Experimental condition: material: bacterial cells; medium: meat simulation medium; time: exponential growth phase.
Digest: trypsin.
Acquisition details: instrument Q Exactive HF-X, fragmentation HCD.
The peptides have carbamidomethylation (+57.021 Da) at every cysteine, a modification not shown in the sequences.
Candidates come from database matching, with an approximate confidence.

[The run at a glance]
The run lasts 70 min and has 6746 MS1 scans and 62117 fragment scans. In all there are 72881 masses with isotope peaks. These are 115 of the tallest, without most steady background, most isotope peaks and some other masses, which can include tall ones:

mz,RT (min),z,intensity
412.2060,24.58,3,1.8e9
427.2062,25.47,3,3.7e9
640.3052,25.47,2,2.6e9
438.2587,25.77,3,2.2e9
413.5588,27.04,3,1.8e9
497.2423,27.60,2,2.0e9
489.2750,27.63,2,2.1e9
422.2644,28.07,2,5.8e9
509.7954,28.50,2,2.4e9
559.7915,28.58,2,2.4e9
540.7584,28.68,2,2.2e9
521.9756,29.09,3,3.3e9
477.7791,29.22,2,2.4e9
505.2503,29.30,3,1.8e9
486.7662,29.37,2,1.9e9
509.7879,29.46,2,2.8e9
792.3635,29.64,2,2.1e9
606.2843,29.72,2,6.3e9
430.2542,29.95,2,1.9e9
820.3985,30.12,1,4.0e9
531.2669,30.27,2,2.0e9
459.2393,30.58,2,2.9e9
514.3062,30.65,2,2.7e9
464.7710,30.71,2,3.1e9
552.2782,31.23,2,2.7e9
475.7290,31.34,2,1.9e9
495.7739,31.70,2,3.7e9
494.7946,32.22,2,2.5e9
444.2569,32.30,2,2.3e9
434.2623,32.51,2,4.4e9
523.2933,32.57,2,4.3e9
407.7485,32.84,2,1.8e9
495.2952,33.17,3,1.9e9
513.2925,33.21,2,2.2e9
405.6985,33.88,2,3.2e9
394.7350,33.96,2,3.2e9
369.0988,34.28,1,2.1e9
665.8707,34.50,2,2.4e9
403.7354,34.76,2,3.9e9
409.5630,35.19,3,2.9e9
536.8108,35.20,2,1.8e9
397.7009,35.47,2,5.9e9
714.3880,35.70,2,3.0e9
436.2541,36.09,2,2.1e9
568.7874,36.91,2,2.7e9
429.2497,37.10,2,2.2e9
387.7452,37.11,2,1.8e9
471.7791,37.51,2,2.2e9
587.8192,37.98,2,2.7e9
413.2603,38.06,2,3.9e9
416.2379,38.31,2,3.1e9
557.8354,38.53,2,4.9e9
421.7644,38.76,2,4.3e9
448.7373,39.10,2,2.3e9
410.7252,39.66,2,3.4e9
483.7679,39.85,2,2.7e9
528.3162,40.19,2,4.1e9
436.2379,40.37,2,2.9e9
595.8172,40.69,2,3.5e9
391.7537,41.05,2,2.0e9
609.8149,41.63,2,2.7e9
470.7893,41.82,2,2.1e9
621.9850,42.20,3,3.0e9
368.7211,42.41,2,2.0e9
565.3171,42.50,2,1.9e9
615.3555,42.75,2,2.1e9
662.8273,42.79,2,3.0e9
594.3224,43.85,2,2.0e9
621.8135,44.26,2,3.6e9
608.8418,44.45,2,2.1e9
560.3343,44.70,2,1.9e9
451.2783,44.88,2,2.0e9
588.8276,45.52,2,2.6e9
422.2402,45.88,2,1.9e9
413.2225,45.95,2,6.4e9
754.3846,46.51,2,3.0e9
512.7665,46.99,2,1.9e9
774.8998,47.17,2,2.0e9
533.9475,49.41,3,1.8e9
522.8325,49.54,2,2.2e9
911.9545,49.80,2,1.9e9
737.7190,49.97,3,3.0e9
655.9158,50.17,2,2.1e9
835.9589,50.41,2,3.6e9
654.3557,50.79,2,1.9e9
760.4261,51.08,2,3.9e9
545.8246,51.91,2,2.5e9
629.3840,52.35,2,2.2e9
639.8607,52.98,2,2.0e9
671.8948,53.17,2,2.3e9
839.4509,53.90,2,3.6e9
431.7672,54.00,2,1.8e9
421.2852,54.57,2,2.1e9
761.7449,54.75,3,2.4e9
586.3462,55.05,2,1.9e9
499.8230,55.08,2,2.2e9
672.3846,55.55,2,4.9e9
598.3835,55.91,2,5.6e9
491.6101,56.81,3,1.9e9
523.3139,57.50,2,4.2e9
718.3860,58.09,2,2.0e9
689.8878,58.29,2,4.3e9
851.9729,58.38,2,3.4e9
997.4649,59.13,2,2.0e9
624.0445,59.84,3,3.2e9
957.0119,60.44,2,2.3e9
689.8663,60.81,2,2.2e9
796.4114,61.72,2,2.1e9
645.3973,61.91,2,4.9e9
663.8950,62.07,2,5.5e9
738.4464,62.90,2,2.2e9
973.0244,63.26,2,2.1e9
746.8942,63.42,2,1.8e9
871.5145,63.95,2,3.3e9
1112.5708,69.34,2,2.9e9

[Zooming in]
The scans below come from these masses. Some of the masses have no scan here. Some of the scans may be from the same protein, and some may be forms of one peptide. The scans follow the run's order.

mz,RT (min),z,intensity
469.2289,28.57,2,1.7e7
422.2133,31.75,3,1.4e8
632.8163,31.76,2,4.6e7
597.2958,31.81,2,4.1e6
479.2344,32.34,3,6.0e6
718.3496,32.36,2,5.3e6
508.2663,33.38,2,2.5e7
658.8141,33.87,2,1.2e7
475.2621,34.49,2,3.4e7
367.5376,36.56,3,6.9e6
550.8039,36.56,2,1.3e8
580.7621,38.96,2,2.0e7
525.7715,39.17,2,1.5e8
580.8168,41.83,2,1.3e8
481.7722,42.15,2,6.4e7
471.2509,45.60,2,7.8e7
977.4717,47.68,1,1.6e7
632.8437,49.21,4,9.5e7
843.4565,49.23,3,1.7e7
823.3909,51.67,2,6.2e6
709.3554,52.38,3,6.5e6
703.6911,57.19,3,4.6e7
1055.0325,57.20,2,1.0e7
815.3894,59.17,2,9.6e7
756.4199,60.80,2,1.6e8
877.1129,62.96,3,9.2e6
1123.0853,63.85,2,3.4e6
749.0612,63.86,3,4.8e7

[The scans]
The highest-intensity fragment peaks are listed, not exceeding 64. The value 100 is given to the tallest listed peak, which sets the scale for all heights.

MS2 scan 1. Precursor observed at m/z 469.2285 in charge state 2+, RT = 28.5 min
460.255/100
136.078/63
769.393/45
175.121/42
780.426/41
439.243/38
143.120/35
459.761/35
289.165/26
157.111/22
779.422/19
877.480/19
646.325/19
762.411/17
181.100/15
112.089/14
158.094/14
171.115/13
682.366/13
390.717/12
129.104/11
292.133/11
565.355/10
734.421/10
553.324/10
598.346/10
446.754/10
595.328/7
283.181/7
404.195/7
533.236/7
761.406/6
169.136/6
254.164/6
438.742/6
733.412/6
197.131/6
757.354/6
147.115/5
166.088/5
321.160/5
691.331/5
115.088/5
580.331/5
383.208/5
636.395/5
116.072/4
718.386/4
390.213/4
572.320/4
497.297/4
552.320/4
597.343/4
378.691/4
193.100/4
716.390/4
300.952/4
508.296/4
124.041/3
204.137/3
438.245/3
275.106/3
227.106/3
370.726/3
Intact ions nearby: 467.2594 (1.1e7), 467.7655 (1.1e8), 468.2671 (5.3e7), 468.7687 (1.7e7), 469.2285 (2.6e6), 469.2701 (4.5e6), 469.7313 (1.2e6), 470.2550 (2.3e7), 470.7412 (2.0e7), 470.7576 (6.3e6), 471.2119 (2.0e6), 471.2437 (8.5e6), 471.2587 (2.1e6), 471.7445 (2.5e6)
Likeliest peptide: YQLEN(+0.98)NR 85%; else YQLENN(+0.98)R 15%
From: Glucose-6-phosphate 1-dehydrogenase (zwf, A0A2R8A1H6)
Marked peaks for the first candidate: 112.09 (Imm-R-17) | 136.08 (Imm-Y) | 157.11 (y1-18) | 158.09 (y1-17) | 175.12 (y1) | 275.11 (b2-17) | 289.17 (y2) | 292.13 (b2) | 378.69 (y6-18(2+)) | 404.20 (y3) | 533.24 (y4) | 646.33 (y5) | 757.35 (y6-17)

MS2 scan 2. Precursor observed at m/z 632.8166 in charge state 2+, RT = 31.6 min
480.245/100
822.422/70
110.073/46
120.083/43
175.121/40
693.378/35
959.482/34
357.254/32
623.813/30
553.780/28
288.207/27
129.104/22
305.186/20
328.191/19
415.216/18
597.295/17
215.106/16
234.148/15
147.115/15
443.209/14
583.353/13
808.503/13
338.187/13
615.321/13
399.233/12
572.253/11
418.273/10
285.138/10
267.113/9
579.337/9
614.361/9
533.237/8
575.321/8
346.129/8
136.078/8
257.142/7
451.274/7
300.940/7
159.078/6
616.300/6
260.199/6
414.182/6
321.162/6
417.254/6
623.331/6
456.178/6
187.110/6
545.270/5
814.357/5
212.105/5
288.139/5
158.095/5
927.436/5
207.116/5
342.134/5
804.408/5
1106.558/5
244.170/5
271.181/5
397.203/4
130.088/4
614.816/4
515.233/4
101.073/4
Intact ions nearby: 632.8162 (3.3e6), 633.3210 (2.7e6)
Likeliest peptide: ASFHENQIYR 99%
From: Glucose-6-phosphate 1-dehydrogenase (zwf, A0A2R8A1H6)
Marked peaks: 101.07 (Imm-Q) | 110.07 (Imm-H) | 120.08 (Imm-F) | 136.08 (Imm-Y) | 158.10 (y1-17) | 159.08 (b2) | 175.12 (y1) | 257.14 (int(FH-28)) | 267.11 (int(HE)) | 285.14 (int(FH)) | 288.14 (b3-18) | 321.16 (y2-17) | 338.19 (y2) | 414.18 (int(FHE)) | 415.22 (a4) | 443.21 (b4) | 451.27 (y3) | 480.25 (y7(2+)) | 545.27 (y8-17(2+)) | 553.78 (y8(2+)) | 572.25 (b5) | 579.34 (y4) | 597.30 (y9(2+)) | 623.81 (precursor-18(2+)) | 693.38 (y5) | 804.41 (y6-18) | 814.36 (b7) | 822.42 (y6) | 927.44 (b8) | 959.48 (y7) | 1106.56 (y8)

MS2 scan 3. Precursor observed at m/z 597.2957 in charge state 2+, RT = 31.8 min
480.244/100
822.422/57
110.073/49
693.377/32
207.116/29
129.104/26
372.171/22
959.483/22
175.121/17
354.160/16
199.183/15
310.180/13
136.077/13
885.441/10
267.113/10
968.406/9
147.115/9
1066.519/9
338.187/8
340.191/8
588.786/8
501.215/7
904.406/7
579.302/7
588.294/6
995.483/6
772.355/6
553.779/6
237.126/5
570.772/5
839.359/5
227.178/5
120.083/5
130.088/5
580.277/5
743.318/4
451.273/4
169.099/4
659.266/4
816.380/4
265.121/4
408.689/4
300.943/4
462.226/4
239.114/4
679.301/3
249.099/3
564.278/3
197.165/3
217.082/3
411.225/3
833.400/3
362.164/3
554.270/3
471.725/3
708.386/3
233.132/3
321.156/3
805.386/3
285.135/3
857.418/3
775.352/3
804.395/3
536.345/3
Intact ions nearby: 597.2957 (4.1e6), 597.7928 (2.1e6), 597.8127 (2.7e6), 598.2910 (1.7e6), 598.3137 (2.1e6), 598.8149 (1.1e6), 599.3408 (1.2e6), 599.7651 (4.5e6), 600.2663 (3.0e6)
Compared with scan 2, the neutral mass is about 71.04 Da lighter. Shared peaks include that scan's y1, y2, y3, y5, y6, y7, y7(2+) and y8(2+). Shifted by that mass: that scan's b4 to 372.17 (b3 here), b5 to 501.22 (b4 here), b7 to 743.32 (b6 here).
Likeliest peptide: SFHENQIYR 99%
From: Glucose-6-phosphate 1-dehydrogenase (zwf, A0A2R8A1H6)
Marked peaks: 110.07 (Imm-H) | 120.08 (Imm-F) | 136.08 (Imm-Y) | 175.12 (y1) | 207.12 (a2) | 249.10 (int(HE-18)) | 267.11 (int(HE)) | 321.16 (y2-17) | 338.19 (y2) | 354.16 (b3-18) | 372.17 (b3) | 451.27 (y3) | 480.24 (y7(2+)) | 501.22 (b4) | 553.78 (y8(2+)) | 588.29 (precursor-18(2+)) | 588.79 (precursor-17(2+)) | 693.38 (y5) | 743.32 (b6) | 822.42 (y6) | 959.48 (y7)

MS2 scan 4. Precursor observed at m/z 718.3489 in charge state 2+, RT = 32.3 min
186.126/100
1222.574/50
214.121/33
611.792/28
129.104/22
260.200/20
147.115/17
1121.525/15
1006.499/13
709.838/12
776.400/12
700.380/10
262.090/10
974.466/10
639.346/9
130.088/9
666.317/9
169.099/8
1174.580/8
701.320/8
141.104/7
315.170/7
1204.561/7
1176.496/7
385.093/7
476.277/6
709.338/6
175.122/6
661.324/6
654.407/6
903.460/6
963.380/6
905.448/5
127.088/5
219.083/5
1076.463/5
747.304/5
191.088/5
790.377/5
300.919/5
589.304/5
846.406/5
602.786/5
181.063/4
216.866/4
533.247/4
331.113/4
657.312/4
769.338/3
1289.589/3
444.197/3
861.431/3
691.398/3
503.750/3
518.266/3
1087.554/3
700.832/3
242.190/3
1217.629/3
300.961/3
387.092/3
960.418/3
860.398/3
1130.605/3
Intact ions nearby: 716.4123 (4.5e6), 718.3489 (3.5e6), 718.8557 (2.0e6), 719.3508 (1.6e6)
Likeliest peptide: NVTDTEHYSELK 99%
From: Glucose-6-phosphate 1-dehydrogenase (zwf, A0A2R8A1H6)
Marked peaks: 129.10 (y1-18) | 130.09 (y1-17) | 147.12 (y1) | 186.13 (a2) | 214.12 (b2) | 242.19 (y2-18) | 260.20 (y2) | 315.17 (b3) | 476.28 (y4) | 503.75 (y8(2+)) | 602.79 (y10-18(2+)) | 611.79 (y10(2+)) | 639.35 (y5) | 661.32 (y11(2+)) | 709.34 (precursor-18(2+)) | 709.84 (precursor-17(2+)) | 776.40 (y6) | 905.45 (y7) | 960.42 (b8) | 1006.50 (y8) | 1121.53 (y9) | 1176.50 (b10) | 1204.56 (y10-18) | 1222.57 (y10) | 1289.59 (b11)

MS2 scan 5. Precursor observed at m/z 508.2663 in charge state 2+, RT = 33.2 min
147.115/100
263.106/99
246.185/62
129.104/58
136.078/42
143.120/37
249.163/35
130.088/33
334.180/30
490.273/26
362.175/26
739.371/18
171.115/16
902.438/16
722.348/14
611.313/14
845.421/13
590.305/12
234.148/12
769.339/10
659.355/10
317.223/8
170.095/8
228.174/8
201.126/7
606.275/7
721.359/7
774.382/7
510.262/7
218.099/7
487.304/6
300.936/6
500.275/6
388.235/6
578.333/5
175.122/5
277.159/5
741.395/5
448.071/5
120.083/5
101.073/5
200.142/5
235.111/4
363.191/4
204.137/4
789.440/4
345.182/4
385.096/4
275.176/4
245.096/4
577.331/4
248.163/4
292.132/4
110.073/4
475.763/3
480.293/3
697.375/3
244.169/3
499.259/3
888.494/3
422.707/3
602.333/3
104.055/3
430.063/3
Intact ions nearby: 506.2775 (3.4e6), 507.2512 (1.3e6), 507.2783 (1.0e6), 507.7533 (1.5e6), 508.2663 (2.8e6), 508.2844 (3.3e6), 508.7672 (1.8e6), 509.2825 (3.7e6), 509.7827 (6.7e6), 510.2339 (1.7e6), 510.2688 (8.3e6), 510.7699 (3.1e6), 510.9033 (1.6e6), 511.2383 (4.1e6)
Likeliest peptide: IYQTFESK 99%
From: Methyltransferase (CKN69_13085, A0A4V3IZP1)
Marked peaks: 101.07 (Imm-Q) | 120.08 (Imm-F) | 129.10 (y1-18) | 130.09 (y1-17) | 136.08 (Imm-Y) | 147.12 (y1) | 234.15 (y2) | 249.16 (a2) | 277.16 (b2) | 345.18 (y3-18) | 363.19 (y3) | 499.26 (precursor-18(2+)) | 510.26 (y4) | 611.31 (y5) | 721.36 (y6-18) | 722.35 (y6-17) | 739.37 (y6) | 902.44 (y7)

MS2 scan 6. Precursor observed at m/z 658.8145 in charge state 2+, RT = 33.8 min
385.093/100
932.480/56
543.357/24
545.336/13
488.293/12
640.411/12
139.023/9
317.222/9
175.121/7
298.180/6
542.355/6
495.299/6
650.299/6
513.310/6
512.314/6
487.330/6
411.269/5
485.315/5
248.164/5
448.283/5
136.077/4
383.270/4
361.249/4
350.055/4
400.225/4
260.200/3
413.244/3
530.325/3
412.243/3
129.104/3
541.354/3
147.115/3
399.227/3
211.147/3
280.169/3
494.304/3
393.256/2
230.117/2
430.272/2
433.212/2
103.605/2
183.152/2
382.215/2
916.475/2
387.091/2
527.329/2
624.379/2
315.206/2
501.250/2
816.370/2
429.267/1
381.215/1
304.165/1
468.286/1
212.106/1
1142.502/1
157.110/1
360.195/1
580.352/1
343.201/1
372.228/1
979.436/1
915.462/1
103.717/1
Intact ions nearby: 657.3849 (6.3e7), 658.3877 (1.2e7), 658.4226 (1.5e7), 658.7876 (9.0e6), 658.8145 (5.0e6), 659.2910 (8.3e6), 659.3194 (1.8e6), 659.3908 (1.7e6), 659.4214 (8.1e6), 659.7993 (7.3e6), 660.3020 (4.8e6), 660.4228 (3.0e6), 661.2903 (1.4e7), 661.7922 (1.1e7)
Likeliest peptide: REWTNEYYR 90%
From: Glucose-6-phosphate 1-dehydrogenase (zwf, A0A2R8A1H6)
Marked peaks: 136.08 (Imm-Y) | 157.11 (y1-18) | 175.12 (y1) | 501.25 (y3) | 650.30 (precursor-17(2+)) | 816.37 (b6) | 979.44 (b7) | 1142.50 (b8)

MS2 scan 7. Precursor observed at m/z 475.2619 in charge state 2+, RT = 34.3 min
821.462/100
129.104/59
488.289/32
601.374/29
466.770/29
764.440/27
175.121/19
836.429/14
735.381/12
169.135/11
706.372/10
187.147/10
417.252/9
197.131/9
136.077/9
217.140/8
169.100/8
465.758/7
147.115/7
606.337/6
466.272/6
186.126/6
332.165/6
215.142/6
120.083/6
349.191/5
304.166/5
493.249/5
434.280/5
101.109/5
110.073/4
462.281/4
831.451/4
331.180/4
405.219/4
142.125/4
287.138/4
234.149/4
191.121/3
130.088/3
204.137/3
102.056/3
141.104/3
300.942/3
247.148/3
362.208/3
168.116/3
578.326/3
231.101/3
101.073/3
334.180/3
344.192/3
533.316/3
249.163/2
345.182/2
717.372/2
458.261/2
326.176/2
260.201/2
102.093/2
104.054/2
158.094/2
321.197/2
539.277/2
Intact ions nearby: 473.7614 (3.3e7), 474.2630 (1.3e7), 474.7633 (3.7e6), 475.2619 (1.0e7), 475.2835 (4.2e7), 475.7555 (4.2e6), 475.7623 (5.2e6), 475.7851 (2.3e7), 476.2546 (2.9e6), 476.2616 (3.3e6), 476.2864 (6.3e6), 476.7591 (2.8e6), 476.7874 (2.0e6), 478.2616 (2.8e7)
Likeliest peptide: ITELMQSK 99%
From: Methyltransferase (CKN69_13085, A0A4V3IZP1)
Marked peaks: 101.07 (Imm-Q) | 101.11 (Imm-K) | 102.06 (Imm-E) | 104.05 (Imm-M) | 129.10 (y1-18) | 130.09 (y1-17) | 147.12 (y1) | 187.15 (a2) | 197.13 (b2-18) | 215.14 (b2) | 234.15 (y2) | 326.18 (b3-18) | 345.18 (y3-17) | 362.21 (y3) | 493.25 (y4) | 606.34 (y5) | 717.37 (y6-18) | 735.38 (y6) | 836.43 (y7)
Probable second peptide in the scan: KGYLAIER (2+, m/z 475.28): 175.12 (y1) | 186.13 (b2) | 304.17 (y2) | 349.19 (b3) | 417.25 (y3) | 488.29 (y4) | 533.32 (b5) | 601.37 (y5) | 764.44 (y6) | 821.46 (y7)

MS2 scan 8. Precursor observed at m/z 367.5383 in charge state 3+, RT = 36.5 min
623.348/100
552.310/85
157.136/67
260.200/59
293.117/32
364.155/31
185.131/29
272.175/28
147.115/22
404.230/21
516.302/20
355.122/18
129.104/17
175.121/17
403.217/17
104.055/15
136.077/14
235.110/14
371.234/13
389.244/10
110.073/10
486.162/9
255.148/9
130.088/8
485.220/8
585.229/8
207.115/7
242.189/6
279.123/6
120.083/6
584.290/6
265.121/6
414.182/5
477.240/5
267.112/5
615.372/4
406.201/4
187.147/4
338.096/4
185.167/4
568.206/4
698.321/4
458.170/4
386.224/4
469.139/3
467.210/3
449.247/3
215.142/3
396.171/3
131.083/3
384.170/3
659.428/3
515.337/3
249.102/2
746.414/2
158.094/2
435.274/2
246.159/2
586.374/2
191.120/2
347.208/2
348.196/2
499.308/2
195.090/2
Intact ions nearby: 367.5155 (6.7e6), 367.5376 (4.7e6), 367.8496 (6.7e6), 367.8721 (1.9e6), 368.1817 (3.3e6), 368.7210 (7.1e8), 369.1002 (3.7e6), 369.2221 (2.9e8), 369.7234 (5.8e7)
Likeliest peptide: EHFAVIGTAR 90%
From: Glucose-6-phosphate 1-dehydrogenase (zwf, A0A2R8A1H6)
Marked peaks: 110.07 (Imm-H) | 120.08 (Imm-F) | 158.09 (y1-17) | 175.12 (y1) | 246.16 (y2) | 249.10 (b2-18) | 267.11 (b2) | 347.21 (y3) | 396.17 (b3-18) | 404.23 (y4) | 414.18 (b3) | 467.21 (b4-18) | 485.22 (b4) | 499.31 (y5-18) | 584.29 (b5)
Probable second peptide in the scan: CGHMVLMPR (3+, m/z 367.52): 272.18 (y2) | 355.12 (b3) | 403.22 (y3) | 486.16 (b4) | 516.30 (y4) | 615.37 (y5) | 698.32 (b6) | 746.41 (y6)

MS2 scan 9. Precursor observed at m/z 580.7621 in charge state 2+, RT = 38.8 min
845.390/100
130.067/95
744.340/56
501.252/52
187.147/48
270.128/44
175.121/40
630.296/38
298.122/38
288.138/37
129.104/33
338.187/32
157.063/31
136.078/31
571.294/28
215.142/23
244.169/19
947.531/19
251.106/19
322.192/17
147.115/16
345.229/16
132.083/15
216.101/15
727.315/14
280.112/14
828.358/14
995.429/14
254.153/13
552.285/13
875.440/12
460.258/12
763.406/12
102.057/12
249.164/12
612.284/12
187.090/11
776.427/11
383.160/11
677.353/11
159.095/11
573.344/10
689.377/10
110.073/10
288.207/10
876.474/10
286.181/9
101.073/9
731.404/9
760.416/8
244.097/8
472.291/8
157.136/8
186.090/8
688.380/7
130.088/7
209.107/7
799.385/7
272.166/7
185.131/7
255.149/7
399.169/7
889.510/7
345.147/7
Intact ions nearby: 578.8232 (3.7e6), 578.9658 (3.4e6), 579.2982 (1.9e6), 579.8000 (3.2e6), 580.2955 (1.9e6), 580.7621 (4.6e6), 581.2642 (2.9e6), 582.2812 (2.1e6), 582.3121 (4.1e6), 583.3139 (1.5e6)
Likeliest peptide: EWTNEYYR 99%
From: Glucose-6-phosphate 1-dehydrogenase (zwf, A0A2R8A1H6)
Marked peaks: 102.06 (a1) | 136.08 (Imm-Y) | 159.10 (Imm-W) | 175.12 (y1) | 288.14 (a2) | 298.12 (b2-18) | 338.19 (y2) | 345.15 (int(TNE)) | 399.17 (b3-18) | 501.25 (y3) | 612.28 (y4-18) | 630.30 (y4) | 727.32 (y5-17) | 744.34 (y5) | 828.36 (y6-17) | 845.39 (y6)

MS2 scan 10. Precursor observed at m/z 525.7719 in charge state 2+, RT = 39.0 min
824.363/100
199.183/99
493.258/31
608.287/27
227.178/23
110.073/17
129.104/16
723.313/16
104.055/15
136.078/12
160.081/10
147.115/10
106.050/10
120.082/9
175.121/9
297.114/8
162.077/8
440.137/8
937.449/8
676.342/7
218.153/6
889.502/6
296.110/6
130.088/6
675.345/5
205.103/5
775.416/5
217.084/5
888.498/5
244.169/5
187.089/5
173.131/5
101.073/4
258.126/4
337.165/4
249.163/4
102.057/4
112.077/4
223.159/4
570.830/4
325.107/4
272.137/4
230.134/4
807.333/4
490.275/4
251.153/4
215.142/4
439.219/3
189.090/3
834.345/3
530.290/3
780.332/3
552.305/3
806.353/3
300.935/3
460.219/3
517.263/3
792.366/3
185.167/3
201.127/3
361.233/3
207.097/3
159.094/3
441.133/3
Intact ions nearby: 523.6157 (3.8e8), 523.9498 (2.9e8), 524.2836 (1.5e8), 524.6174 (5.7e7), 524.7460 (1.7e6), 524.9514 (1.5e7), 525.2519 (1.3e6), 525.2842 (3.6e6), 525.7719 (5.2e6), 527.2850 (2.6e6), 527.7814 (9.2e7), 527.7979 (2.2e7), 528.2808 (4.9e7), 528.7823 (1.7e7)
Likeliest peptide: LITDDGFNR 99%
From: Glucose-6-phosphate 1-dehydrogenase (zwf, A0A2R8A1H6)
Marked peaks: 120.08 (Imm-F) | 175.12 (y1) | 189.09 (int(TD-28)) | 199.18 (a2) | 215.14 (int(IT)) | 217.08 (int(TD)) | 227.18 (b2) | 272.14 (y2-17) | 460.22 (y8-18(2+)) | 493.26 (y4) | 517.26 (precursor-17(2+)) | 608.29 (y5) | 723.31 (y6) | 806.35 (y7-18) | 807.33 (y7-17) | 824.36 (y7) | 937.45 (y8)

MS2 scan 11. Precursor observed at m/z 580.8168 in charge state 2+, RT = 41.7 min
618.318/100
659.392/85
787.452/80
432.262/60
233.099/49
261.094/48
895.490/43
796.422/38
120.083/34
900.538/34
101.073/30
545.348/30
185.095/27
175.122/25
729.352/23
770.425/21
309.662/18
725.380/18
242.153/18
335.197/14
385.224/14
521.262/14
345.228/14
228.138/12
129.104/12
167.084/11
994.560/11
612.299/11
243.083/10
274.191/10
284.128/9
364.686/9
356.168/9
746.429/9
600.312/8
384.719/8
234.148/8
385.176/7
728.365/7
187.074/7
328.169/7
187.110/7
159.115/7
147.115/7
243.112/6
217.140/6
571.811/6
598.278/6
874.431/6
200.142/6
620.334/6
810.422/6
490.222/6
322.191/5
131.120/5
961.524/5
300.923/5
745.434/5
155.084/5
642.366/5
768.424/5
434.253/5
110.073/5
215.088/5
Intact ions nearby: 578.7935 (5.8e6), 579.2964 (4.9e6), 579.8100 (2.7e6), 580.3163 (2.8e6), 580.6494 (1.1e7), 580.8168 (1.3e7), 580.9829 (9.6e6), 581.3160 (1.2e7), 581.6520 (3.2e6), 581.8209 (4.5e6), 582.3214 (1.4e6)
Likeliest peptide: EMIQNISAVR 99%
From: Glucose-6-phosphate 1-dehydrogenase (zwf, A0A2R8A1H6)
Marked peaks: 101.07 (Imm-Q) | 175.12 (y1) | 200.14 (int(NI-28)) | 228.14 (int(NI)) | 233.10 (a2) | 242.15 (int(IQ)) | 243.08 (b2-18) | 243.11 (int(QN)) | 261.09 (b2) | 274.19 (y2) | 345.23 (y3) | 356.17 (b3-18) | 385.22 (y7-18(2+)) | 432.26 (y4) | 545.35 (y5) | 571.81 (precursor-18(2+)) | 598.28 (b5-18) | 642.37 (y6-17) | 659.39 (y6) | 770.43 (y7-17) | 787.45 (y7) | 900.54 (y8)

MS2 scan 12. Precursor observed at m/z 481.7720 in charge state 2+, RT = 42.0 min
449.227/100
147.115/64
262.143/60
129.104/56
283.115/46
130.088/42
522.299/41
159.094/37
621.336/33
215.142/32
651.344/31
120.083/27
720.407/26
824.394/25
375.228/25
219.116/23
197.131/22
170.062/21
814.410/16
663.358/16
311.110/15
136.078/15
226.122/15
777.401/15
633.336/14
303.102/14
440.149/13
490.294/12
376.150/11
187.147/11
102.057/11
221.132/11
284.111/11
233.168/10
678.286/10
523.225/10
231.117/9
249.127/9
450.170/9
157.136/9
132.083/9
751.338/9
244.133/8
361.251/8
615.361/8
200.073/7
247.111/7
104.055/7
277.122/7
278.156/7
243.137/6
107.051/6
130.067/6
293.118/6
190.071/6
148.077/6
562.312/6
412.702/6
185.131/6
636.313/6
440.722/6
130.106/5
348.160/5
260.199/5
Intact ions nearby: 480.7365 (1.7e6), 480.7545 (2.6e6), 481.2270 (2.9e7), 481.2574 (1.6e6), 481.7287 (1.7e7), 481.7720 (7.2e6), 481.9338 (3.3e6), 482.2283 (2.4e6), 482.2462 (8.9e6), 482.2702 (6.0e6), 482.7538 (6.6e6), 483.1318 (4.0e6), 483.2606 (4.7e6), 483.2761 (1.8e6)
Likeliest peptide: EIVMETIK 99%
From: Glucose-6-phosphate 1-dehydrogenase (zwf, A0A2R8A1H6)
Marked peaks: 102.06 (a1) | 104.06 (Imm-M) | 129.10 (y1-18) | 130.09 (y1-17) | 130.11 (y1-18 M+1) | 147.12 (y1) | 215.14 (a2) | 243.14 (b2) | 260.20 (y2) | 361.25 (y3) | 490.29 (y4) | 621.34 (y5) | 720.41 (y6)
Probable second peptide in the scan: M(+15.99)YEFLDK (2+, m/z 481.23): 262.14 (y2) | 311.11 (b2) | 375.23 (y3) | 522.30 (y4) | 651.34 (y5) | 814.41 (y6)

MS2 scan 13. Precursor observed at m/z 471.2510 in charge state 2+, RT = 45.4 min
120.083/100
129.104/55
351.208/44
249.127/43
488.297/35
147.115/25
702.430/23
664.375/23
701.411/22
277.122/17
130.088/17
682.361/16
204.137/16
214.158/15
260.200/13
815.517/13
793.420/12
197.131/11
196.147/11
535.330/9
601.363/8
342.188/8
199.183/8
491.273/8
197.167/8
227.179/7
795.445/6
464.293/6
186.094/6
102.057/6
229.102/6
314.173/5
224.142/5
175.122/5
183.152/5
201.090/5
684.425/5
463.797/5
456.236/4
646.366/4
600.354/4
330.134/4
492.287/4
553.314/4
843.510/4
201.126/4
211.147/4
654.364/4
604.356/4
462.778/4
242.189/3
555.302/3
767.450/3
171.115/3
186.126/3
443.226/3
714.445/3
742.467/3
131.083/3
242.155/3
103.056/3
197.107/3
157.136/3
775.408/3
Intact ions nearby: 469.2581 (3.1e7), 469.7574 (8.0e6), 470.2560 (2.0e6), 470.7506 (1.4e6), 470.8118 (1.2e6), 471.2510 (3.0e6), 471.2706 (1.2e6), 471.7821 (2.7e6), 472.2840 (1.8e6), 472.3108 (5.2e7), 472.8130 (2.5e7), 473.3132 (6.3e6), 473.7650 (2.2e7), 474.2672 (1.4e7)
Likeliest peptide: no peptide assigned

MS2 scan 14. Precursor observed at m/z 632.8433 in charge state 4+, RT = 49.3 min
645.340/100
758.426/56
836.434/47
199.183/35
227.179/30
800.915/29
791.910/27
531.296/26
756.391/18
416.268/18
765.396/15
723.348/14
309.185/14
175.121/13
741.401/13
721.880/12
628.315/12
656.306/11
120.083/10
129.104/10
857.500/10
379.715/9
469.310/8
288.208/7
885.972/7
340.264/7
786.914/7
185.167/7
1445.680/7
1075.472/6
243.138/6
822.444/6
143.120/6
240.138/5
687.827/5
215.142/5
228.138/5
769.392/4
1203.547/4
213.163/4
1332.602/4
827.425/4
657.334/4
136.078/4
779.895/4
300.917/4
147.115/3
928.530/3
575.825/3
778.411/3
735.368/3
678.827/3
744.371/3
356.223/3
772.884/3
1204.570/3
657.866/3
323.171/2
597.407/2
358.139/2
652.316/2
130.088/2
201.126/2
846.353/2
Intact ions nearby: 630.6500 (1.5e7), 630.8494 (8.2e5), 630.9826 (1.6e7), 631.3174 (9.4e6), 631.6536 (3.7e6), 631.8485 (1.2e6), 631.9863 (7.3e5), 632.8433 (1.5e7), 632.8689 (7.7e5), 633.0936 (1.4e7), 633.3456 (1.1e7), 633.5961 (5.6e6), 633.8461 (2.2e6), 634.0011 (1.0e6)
Likeliest peptide: LIIEKPFGHDYESAAVLNDQIR 99%
From: Glucose-6-phosphate 1-dehydrogenase (zwf, A0A2R8A1H6)
Marked peaks: 120.08 (Imm-F) | 136.08 (Imm-Y) | 175.12 (y1) | 185.17 (int(VL-28)) | 199.18 (a2) | 213.16 (int(VL)) | 215.14 (int(IE-28)) | 227.18 (b2) | 228.14 (int(LN)) | 243.14 (int(IE)) | 288.21 (y2) | 323.17 (y5(2+)) | 340.26 (b3) | 356.22 (int(IIE)) | 358.14 (int(NDQ)) | 379.72 (y6(2+)) | 416.27 (y3) | 469.31 (b4) | 531.30 (y4) | 575.83 (b10(2+)) | 597.41 (b5) | 628.32 (y5-17) | 645.34 (y5) | 721.88 (b12(2+)) | 741.40 (y6-17) | 756.39 (b13-18(2+)) | 758.43 (y6) | 765.40 (b13(2+)) | 791.91 (b14-18(2+)) | 800.92 (b14(2+)) | 827.43 (b15-18(2+)) | 836.43 (b15(2+)) | 857.50 (y7) | 885.97 (b16(2+)) | 928.53 (y8)

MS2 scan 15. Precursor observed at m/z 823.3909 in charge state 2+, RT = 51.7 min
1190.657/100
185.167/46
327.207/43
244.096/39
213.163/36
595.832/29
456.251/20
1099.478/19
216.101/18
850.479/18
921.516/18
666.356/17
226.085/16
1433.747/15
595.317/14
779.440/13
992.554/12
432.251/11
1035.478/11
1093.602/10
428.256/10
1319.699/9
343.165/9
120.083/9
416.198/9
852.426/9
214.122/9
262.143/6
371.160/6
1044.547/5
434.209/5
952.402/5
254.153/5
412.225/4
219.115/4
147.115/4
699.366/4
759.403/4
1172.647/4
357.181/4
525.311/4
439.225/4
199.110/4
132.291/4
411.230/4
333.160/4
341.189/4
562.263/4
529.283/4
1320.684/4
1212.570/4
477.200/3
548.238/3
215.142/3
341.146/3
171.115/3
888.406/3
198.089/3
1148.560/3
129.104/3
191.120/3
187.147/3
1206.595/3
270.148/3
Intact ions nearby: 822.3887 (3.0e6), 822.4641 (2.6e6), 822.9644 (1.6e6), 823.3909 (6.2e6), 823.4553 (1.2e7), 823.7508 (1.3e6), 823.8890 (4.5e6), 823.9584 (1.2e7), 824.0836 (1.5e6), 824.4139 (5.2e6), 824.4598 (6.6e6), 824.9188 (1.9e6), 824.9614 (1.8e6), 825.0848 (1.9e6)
Likeliest peptide: FANTIFESM(+15.99)WNNR 90%
From: Glucose-6-phosphate 1-dehydrogenase (zwf, A0A2R8A1H6)
Marked peaks: 120.08 (Imm-F) | 191.12 (a2) | 219.12 (b2) | 333.16 (b3) | 416.20 (b4-18) | 434.21 (b4) | 529.28 (b5-18) | 888.41 (y7-64) | 952.40 (y7) | 1035.48 (y8-64) | 1099.48 (y8) | 1148.56 (y9-64) | 1212.57 (y9)
Probable second peptide in the scan: IVNEPTAAALAYGLDK (2+, m/z 823.46): 147.12 (y1) | 213.16 (b2) | 262.14 (y2) | 327.21 (b3) | 432.25 (y4) | 456.25 (b4) | 595.32 (y5) | 666.36 (y6) | 779.44 (y7) | 850.48 (y8) | 921.52 (y9) | 992.55 (y10) | 1093.60 (y11) | 1190.66 (y12) | 1319.70 (y13) | 1433.75 (y14)

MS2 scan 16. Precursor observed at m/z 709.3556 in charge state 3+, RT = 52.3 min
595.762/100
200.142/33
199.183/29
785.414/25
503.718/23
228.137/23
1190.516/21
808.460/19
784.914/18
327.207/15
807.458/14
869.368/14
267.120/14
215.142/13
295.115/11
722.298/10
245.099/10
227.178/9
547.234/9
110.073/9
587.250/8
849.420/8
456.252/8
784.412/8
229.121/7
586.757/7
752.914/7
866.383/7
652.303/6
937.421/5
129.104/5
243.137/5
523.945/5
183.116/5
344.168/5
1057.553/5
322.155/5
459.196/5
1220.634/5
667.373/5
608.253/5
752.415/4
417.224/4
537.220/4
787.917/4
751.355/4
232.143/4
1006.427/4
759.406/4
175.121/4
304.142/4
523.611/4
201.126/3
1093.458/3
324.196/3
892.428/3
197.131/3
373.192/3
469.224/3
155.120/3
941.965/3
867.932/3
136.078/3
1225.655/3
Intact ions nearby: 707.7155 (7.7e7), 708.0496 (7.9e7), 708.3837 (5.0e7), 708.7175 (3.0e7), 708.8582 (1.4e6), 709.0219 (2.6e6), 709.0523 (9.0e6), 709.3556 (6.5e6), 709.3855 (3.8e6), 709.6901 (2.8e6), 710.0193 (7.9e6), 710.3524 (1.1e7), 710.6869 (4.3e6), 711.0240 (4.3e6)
Likeliest peptide: EIVM(+15.99)ETIKDLADSSEEATK with an M+1 precursor 90%
From: Glucose-6-phosphate 1-dehydrogenase (zwf, A0A2R8A1H6)
Marked peaks: 129.10 (y1-18) | 215.14 (a2) | 243.14 (b2) | 324.20 (b3-18) | 751.36 (y7) | 866.38 (y8) | 892.43 (y16(2+)) | 937.42 (y9) | 941.97 (y17(2+))

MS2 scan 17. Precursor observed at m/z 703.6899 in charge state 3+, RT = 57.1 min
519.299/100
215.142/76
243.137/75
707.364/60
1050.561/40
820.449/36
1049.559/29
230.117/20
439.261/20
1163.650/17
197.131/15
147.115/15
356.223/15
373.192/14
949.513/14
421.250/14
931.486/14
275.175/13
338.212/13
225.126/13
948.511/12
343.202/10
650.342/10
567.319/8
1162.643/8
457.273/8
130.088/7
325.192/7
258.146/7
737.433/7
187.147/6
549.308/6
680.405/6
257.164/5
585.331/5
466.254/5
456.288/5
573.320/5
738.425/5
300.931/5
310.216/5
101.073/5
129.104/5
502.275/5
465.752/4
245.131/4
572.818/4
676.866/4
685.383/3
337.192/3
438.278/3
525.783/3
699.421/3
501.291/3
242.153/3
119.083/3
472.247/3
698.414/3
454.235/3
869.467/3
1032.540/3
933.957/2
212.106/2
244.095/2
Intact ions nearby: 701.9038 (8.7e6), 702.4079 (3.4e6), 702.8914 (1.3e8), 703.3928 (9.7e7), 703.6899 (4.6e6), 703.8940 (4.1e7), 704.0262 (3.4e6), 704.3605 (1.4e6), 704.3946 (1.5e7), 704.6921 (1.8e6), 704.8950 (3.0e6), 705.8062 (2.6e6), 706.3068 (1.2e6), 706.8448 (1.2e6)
Likeliest peptide: EIVMETIKDLADSSEEATK 60%; else something unlisted 40%
From: Glucose-6-phosphate 1-dehydrogenase (zwf, A0A2R8A1H6), if the peptide is right
Marked peaks: 129.10 (y1-18) | 130.09 (y1-17) | 147.12 (y1) | 215.14 (a2) | 225.13 (b2-18) | 243.14 (b2) | 933.96 (y17(2+))

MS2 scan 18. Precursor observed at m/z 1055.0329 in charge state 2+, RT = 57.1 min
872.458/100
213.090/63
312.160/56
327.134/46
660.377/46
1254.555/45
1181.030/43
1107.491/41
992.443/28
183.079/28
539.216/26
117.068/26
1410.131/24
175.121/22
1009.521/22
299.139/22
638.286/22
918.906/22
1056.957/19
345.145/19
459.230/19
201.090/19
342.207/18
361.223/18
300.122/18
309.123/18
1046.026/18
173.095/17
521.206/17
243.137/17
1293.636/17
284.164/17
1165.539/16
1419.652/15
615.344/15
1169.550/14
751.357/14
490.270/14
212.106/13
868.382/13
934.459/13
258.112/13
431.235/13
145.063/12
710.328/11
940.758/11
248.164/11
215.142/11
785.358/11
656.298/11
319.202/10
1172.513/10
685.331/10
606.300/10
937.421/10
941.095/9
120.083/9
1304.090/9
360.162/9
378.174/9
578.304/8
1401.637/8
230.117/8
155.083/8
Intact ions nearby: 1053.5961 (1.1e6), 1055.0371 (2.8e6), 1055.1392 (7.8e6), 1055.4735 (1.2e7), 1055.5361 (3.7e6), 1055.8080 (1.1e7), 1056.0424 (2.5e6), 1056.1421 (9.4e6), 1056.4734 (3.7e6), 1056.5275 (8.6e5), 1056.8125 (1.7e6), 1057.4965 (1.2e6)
Likeliest peptide: EIVMETIKDLADSSEEATK 90%
From: Glucose-6-phosphate 1-dehydrogenase (zwf, A0A2R8A1H6)
Marked peaks: 215.14 (a2) | 243.14 (b2) | 248.16 (y2) | 319.20 (y3) | 342.21 (b3) | 578.30 (b10-17(2+)) | 685.33 (b6-18) | 751.36 (y7) | 937.42 (y9) | 1046.03 (precursor-18(2+)) | 1165.54 (y11) | 1293.64 (y12)

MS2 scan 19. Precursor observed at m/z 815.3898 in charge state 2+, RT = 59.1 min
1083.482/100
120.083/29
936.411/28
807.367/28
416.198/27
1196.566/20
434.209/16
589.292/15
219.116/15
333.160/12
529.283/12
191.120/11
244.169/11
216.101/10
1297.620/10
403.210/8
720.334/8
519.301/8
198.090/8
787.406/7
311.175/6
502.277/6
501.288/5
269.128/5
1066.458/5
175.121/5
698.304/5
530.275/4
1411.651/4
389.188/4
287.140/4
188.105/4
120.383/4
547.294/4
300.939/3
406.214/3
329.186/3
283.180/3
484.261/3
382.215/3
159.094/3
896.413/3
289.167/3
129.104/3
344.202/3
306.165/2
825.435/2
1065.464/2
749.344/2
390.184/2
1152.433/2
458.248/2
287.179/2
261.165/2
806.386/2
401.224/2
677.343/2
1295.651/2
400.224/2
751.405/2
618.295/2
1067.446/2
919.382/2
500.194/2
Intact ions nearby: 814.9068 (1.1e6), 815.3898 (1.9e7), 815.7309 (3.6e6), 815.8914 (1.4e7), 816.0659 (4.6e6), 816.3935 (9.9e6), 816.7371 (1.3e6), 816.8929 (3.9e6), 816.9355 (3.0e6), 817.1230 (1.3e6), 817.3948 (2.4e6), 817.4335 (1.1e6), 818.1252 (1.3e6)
Relative to scan 15, this peptide measures about 16.00 Da lighter. Shared peaks include that scan's b2, b3 and b4. Moved by the same mass: that scan's y7 to 936.41, y8 to 1083.48, y9 to 1196.57.
Likeliest peptide: FANTIFESMWNNR 99%
From: Glucose-6-phosphate 1-dehydrogenase (zwf, A0A2R8A1H6)
Marked peaks: 120.08 (Imm-F) | 159.09 (Imm-W) | 175.12 (y1) | 188.11 (int(NT-28)) | 191.12 (a2) | 198.09 (int(NT-18)) | 216.10 (int(NT)) | 219.12 (b2) | 261.17 (int(IF)) | 269.13 (int(ANT-18)) | 287.14 (int(ANT)) | 289.17 (y2) | 311.18 (int(NTI-18)) | 329.19 (int(NTI)) | 333.16 (b3) | 400.22 (int(ANTI)) | 403.21 (y3) | 406.21 (a4) | 416.20 (b4-18) | 434.21 (b4) | 519.30 (a5) | 529.28 (b5-18) | 547.29 (b5) | 589.29 (y4) | 677.34 (b6-17) | 720.33 (y5) | 806.39 (precursor-18(2+)) | 807.37 (y6) | 919.38 (y7-17) | 936.41 (y7) | 1065.46 (y8-18) | 1066.46 (y8-17) | 1083.48 (y8) | 1196.57 (y9) | 1297.62 (y10) | 1411.65 (y11)

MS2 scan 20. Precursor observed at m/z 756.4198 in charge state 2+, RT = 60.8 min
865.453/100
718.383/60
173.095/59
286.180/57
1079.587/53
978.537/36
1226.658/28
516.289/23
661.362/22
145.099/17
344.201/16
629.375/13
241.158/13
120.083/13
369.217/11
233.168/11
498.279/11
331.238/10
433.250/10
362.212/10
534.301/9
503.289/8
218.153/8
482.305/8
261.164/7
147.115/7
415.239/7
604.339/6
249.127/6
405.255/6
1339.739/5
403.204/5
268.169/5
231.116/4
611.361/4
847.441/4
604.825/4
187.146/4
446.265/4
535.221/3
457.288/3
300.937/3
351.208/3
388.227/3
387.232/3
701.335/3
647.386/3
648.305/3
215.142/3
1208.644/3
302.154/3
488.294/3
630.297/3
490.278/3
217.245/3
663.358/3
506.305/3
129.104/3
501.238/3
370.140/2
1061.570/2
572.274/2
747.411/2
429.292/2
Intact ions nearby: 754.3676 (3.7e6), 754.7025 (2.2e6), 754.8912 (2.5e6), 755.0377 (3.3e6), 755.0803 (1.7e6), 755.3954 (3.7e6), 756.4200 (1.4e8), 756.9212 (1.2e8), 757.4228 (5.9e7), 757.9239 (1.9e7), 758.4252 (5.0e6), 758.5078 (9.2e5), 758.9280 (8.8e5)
Likeliest peptide: TALFTIFGGTGDLAK 99%
From: Glucose-6-phosphate 1-dehydrogenase (zwf, A0A2R8A1H6)
Marked peaks: 120.08 (Imm-F) | 129.10 (y1-18) | 145.10 (a2) | 147.12 (y1) | 173.10 (b2) | 187.15 (int(TI-28)) | 215.14 (int(TI)) | 218.15 (y2) | 231.12 (int(FT-18)) | 233.17 (int(LF-28)) | 249.13 (int(FT)) | 261.16 (int(LF)) | 268.17 (b3-18) | 286.18 (b3) | 331.24 (y3) | 344.20 (int(LFT-18)) | 362.21 (int(LFT)) | 405.26 (a4) | 415.24 (b4-18) | 433.25 (b4) | 446.27 (y4) | 503.29 (y5) | 506.31 (a5) | 516.29 (b5-18) | 534.30 (b5) | 604.34 (y6) | 604.83 (y12-18(2+)) | 629.38 (b6-18) | 647.39 (b6) | 661.36 (y7) | 718.38 (y8) | 747.41 (precursor-18(2+)) | 847.44 (y9-18) | 865.45 (y9) | 978.54 (y10) | 1061.57 (y11-18) | 1079.59 (y11) | 1208.64 (y12-18) | 1226.66 (y12) | 1339.74 (y13)

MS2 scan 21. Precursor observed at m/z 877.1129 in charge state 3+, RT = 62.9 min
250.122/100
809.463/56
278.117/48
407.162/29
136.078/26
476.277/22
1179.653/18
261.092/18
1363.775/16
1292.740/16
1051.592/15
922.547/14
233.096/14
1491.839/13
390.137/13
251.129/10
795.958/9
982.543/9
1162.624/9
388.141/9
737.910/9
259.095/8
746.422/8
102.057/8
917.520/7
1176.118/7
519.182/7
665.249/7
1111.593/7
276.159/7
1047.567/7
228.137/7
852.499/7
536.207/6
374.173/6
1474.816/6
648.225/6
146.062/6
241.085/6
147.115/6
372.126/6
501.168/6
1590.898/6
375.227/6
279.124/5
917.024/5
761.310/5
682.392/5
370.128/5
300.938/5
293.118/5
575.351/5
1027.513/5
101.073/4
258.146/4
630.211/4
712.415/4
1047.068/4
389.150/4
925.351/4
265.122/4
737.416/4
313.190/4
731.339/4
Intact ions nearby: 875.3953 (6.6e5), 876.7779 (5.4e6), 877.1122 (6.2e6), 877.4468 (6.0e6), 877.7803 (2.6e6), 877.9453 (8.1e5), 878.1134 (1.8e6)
Likeliest peptide: NYEEEMELVQALQELPHVTVEK with an M+1 precursor 99%
From: Methyltransferase (CKN69_13085, A0A4V3IZP1)
Marked peaks: 101.07 (Imm-Q) | 102.06 (Imm-E) | 136.08 (Imm-Y) | 147.12 (y1) | 228.14 (int(VQ)) | 241.09 (int(EE-18)) | 250.12 (a2) | 258.15 (y2-18) | 259.10 (int(EE)) | 261.09 (b2-17) | 265.12 (int(YE-28)) | 276.16 (y2) | 278.12 (b2) | 293.12 (int(YE)) | 313.19 (int(QAL)) | 370.13 (int(EEE-18)) | 375.23 (y3) | 388.14 (int(EEE)) | 389.15 (b3-18) | 390.14 (b3-17) | 407.16 (b3) | 476.28 (y4) | 519.18 (b4-17) | 536.21 (b4) | 575.35 (y5) | 648.23 (b5-17) | 665.25 (b5) | 682.39 (y12(2+)) | 712.42 (y6) | 737.42 (y13-18(2+)) | 737.91 (y13-17(2+)) | 746.42 (y13(2+)) | 795.96 (y14(2+)) | 809.46 (y7) | 852.50 (y15(2+)) | 917.02 (y16(2+)) | 917.52 (y16(2+) M+1) | 922.55 (y8) | 982.54 (y17(2+)) | 1047.07 (y18(2+)) | 1047.57 (y18(2+) M+1) | 1051.59 (y9) | 1111.59 (y19(2+)) | 1162.62 (y10-17) | 1176.12 (y20(2+)) | 1179.65 (y10) | 1292.74 (y11) | 1363.78 (y12) | 1474.82 (y13-17) | 1491.84 (y13) | 1590.90 (y14)

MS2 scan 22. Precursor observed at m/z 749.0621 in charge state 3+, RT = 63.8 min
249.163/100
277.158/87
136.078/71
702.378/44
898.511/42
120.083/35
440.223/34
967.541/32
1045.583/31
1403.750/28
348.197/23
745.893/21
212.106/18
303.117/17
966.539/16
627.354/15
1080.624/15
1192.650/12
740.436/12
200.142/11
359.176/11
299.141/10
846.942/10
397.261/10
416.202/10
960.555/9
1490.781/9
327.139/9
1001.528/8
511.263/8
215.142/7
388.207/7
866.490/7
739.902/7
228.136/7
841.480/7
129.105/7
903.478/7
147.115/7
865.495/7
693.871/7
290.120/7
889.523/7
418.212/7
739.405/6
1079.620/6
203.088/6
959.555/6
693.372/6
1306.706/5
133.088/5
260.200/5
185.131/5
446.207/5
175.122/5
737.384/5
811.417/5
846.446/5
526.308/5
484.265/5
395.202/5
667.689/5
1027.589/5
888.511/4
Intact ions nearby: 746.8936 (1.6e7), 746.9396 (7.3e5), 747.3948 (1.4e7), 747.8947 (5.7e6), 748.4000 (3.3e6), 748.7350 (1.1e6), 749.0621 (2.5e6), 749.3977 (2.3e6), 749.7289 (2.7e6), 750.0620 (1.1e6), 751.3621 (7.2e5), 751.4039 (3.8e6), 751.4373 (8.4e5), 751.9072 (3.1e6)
Likeliest peptide: IYYLAMSPNFFGTITEHLK 99%
From: Glucose-6-phosphate 1-dehydrogenase (zwf, A0A2R8A1H6)
Marked peaks: 120.08 (Imm-F) | 129.11 (y1-18) | 136.08 (Imm-Y) | 147.12 (y1) | 185.13 (int(LA)) | 203.09 (int(AM)) | 212.11 (int(PN)) | 215.14 (int(TI)) | 249.16 (a2) | 260.20 (y2) | 277.16 (b2) | 290.12 (int(AMS)) | 299.14 (int(SPN)) | 327.14 (int(YY)) | 348.20 (int(YLA)) | 359.18 (int(PNF)) | 397.26 (y3) | 440.22 (b3) | 446.21 (int(SPNF)) | 511.26 (int(YYLA)) | 526.31 (y4) | 627.35 (y5) | 693.37 (y12-18(2+)) | 693.87 (y12-17(2+)) | 702.38 (y12(2+)) | 737.38 (y13-17(2+)) | 740.44 (y6) | 745.89 (y13(2+)) | 811.42 (y14(2+)) | 841.48 (y7) | 846.94 (y15(2+)) | 898.51 (y8) | 903.48 (y16(2+)) | 1045.58 (y9) | 1192.65 (y10) | 1306.71 (y11) | 1403.75 (y12) | 1490.78 (y13)

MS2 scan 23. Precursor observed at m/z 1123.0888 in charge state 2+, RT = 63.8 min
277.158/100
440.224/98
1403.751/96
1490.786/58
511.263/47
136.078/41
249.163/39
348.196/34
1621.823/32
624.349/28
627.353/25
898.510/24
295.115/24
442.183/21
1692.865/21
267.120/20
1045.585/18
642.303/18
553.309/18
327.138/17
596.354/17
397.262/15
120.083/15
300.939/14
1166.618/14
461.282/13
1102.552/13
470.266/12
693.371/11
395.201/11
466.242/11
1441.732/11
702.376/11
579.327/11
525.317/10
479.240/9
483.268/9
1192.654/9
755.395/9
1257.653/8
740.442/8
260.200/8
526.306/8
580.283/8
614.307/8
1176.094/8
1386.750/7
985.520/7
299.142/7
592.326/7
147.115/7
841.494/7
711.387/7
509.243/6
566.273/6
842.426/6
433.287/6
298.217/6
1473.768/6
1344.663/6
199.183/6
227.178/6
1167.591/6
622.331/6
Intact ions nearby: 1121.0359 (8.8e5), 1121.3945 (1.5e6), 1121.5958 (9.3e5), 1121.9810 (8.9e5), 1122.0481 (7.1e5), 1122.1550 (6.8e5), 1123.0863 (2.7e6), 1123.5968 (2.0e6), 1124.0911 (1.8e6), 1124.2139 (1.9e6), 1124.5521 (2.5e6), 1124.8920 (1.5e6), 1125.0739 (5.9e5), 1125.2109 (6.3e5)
Same neutral mass as scan 22, in a different charge state and at about the same time. The peaks in common include scan 22's y6, y7, y8, y9, y10, y12, y12(2+) and y13.
Likeliest peptide: IYYLAMSPNFFGTITEHLK 99%
From: Glucose-6-phosphate 1-dehydrogenase (zwf, A0A2R8A1H6)
Marked peaks: 120.08 (Imm-F) | 136.08 (Imm-Y) | 147.12 (y1) | 249.16 (a2) | 260.20 (y2) | 277.16 (b2) | 299.14 (int(SPN)) | 327.14 (int(YY)) | 348.20 (int(YLA)) | 397.26 (y3) | 440.22 (b3) | 479.24 (int(YLAM)) | 511.26 (int(YYLA)) | 525.32 (a4) | 526.31 (y4) | 553.31 (b4) | 596.35 (a5) | 624.35 (b5) | 627.35 (y5) | 693.37 (y12-18(2+)) | 702.38 (y12(2+)) | 740.44 (y6) | 755.40 (b6) | 841.49 (y7) | 842.43 (b7) | 898.51 (y8) | 1045.59 (y9) | 1192.65 (y10) | 1403.75 (y12) | 1473.77 (y13-17) | 1490.79 (y13) | 1621.82 (y14) | 1692.87 (y15)

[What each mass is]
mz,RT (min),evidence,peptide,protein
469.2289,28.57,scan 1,YQLEN(+0.98)NR (site uncertain),zwf
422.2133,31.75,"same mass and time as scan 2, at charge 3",ASFHENQIYR,zwf
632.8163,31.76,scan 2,ASFHENQIYR,zwf
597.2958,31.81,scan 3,SFHENQIYR,zwf
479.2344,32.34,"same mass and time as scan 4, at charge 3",NVTDTEHYSELK,zwf
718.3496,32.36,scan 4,NVTDTEHYSELK,zwf
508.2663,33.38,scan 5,IYQTFESK,Methyltransferase (A0A4V3IZP1)
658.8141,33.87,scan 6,REWTNEYYR,zwf
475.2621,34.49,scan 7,ITELMQSK,Methyltransferase (A0A4V3IZP1)
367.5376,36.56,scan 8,EHFAVIGTAR,zwf
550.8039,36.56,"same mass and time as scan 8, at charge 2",EHFAVIGTAR,zwf
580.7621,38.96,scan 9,EWTNEYYR,zwf
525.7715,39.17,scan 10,LITDDGFNR,zwf
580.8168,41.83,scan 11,EMIQNISAVR,zwf
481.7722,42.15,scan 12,EIVMETIK,zwf
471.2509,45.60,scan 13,no label,-
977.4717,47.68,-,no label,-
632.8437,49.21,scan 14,LIIEKPFGHDYESAAVLNDQIR,zwf
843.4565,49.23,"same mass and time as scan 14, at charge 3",LIIEKPFGHDYESAAVLNDQIR,zwf
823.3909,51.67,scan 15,FANTIFESM(+15.99)WNNR,zwf
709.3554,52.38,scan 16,EIVM(+15.99)ETIKDLADSSEEATK with an M+1 precursor,zwf
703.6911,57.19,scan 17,EIVMETIKDLADSSEEATK (uncertain),"zwf, if the peptide is right"
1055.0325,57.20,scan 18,EIVMETIKDLADSSEEATK,zwf
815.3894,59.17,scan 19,FANTIFESMWNNR,zwf
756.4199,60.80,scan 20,TALFTIFGGTGDLAK,zwf
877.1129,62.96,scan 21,NYEEEMELVQALQELPHVTVEK with an M+1 precursor,Methyltransferase (A0A4V3IZP1)
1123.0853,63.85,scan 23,IYYLAMSPNFFGTITEHLK,zwf
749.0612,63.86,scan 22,IYYLAMSPNFFGTITEHLK,zwf

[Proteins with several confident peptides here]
- Scans 1, 2, 3, 4, 6, 8, 9, 10, 11, 12, 14, 15, 16, 18, 19, 20, 22 and 23: 15 peptides of Glucose-6-phosphate 1-dehydrogenase (zwf, A0A2R8A1H6). These scans cover residues 6-20, 38-75, 86-97, 107-132, 136-176 and 184-206 of its 494 residues. Scan 17 may belong here too.
- Scans 5, 7 and 21: 3 peptides of Methyltransferase (CKN69_13085, A0A4V3IZP1). These scans cover residues 162-169, 172-179 and 199-220 of its 222 residues.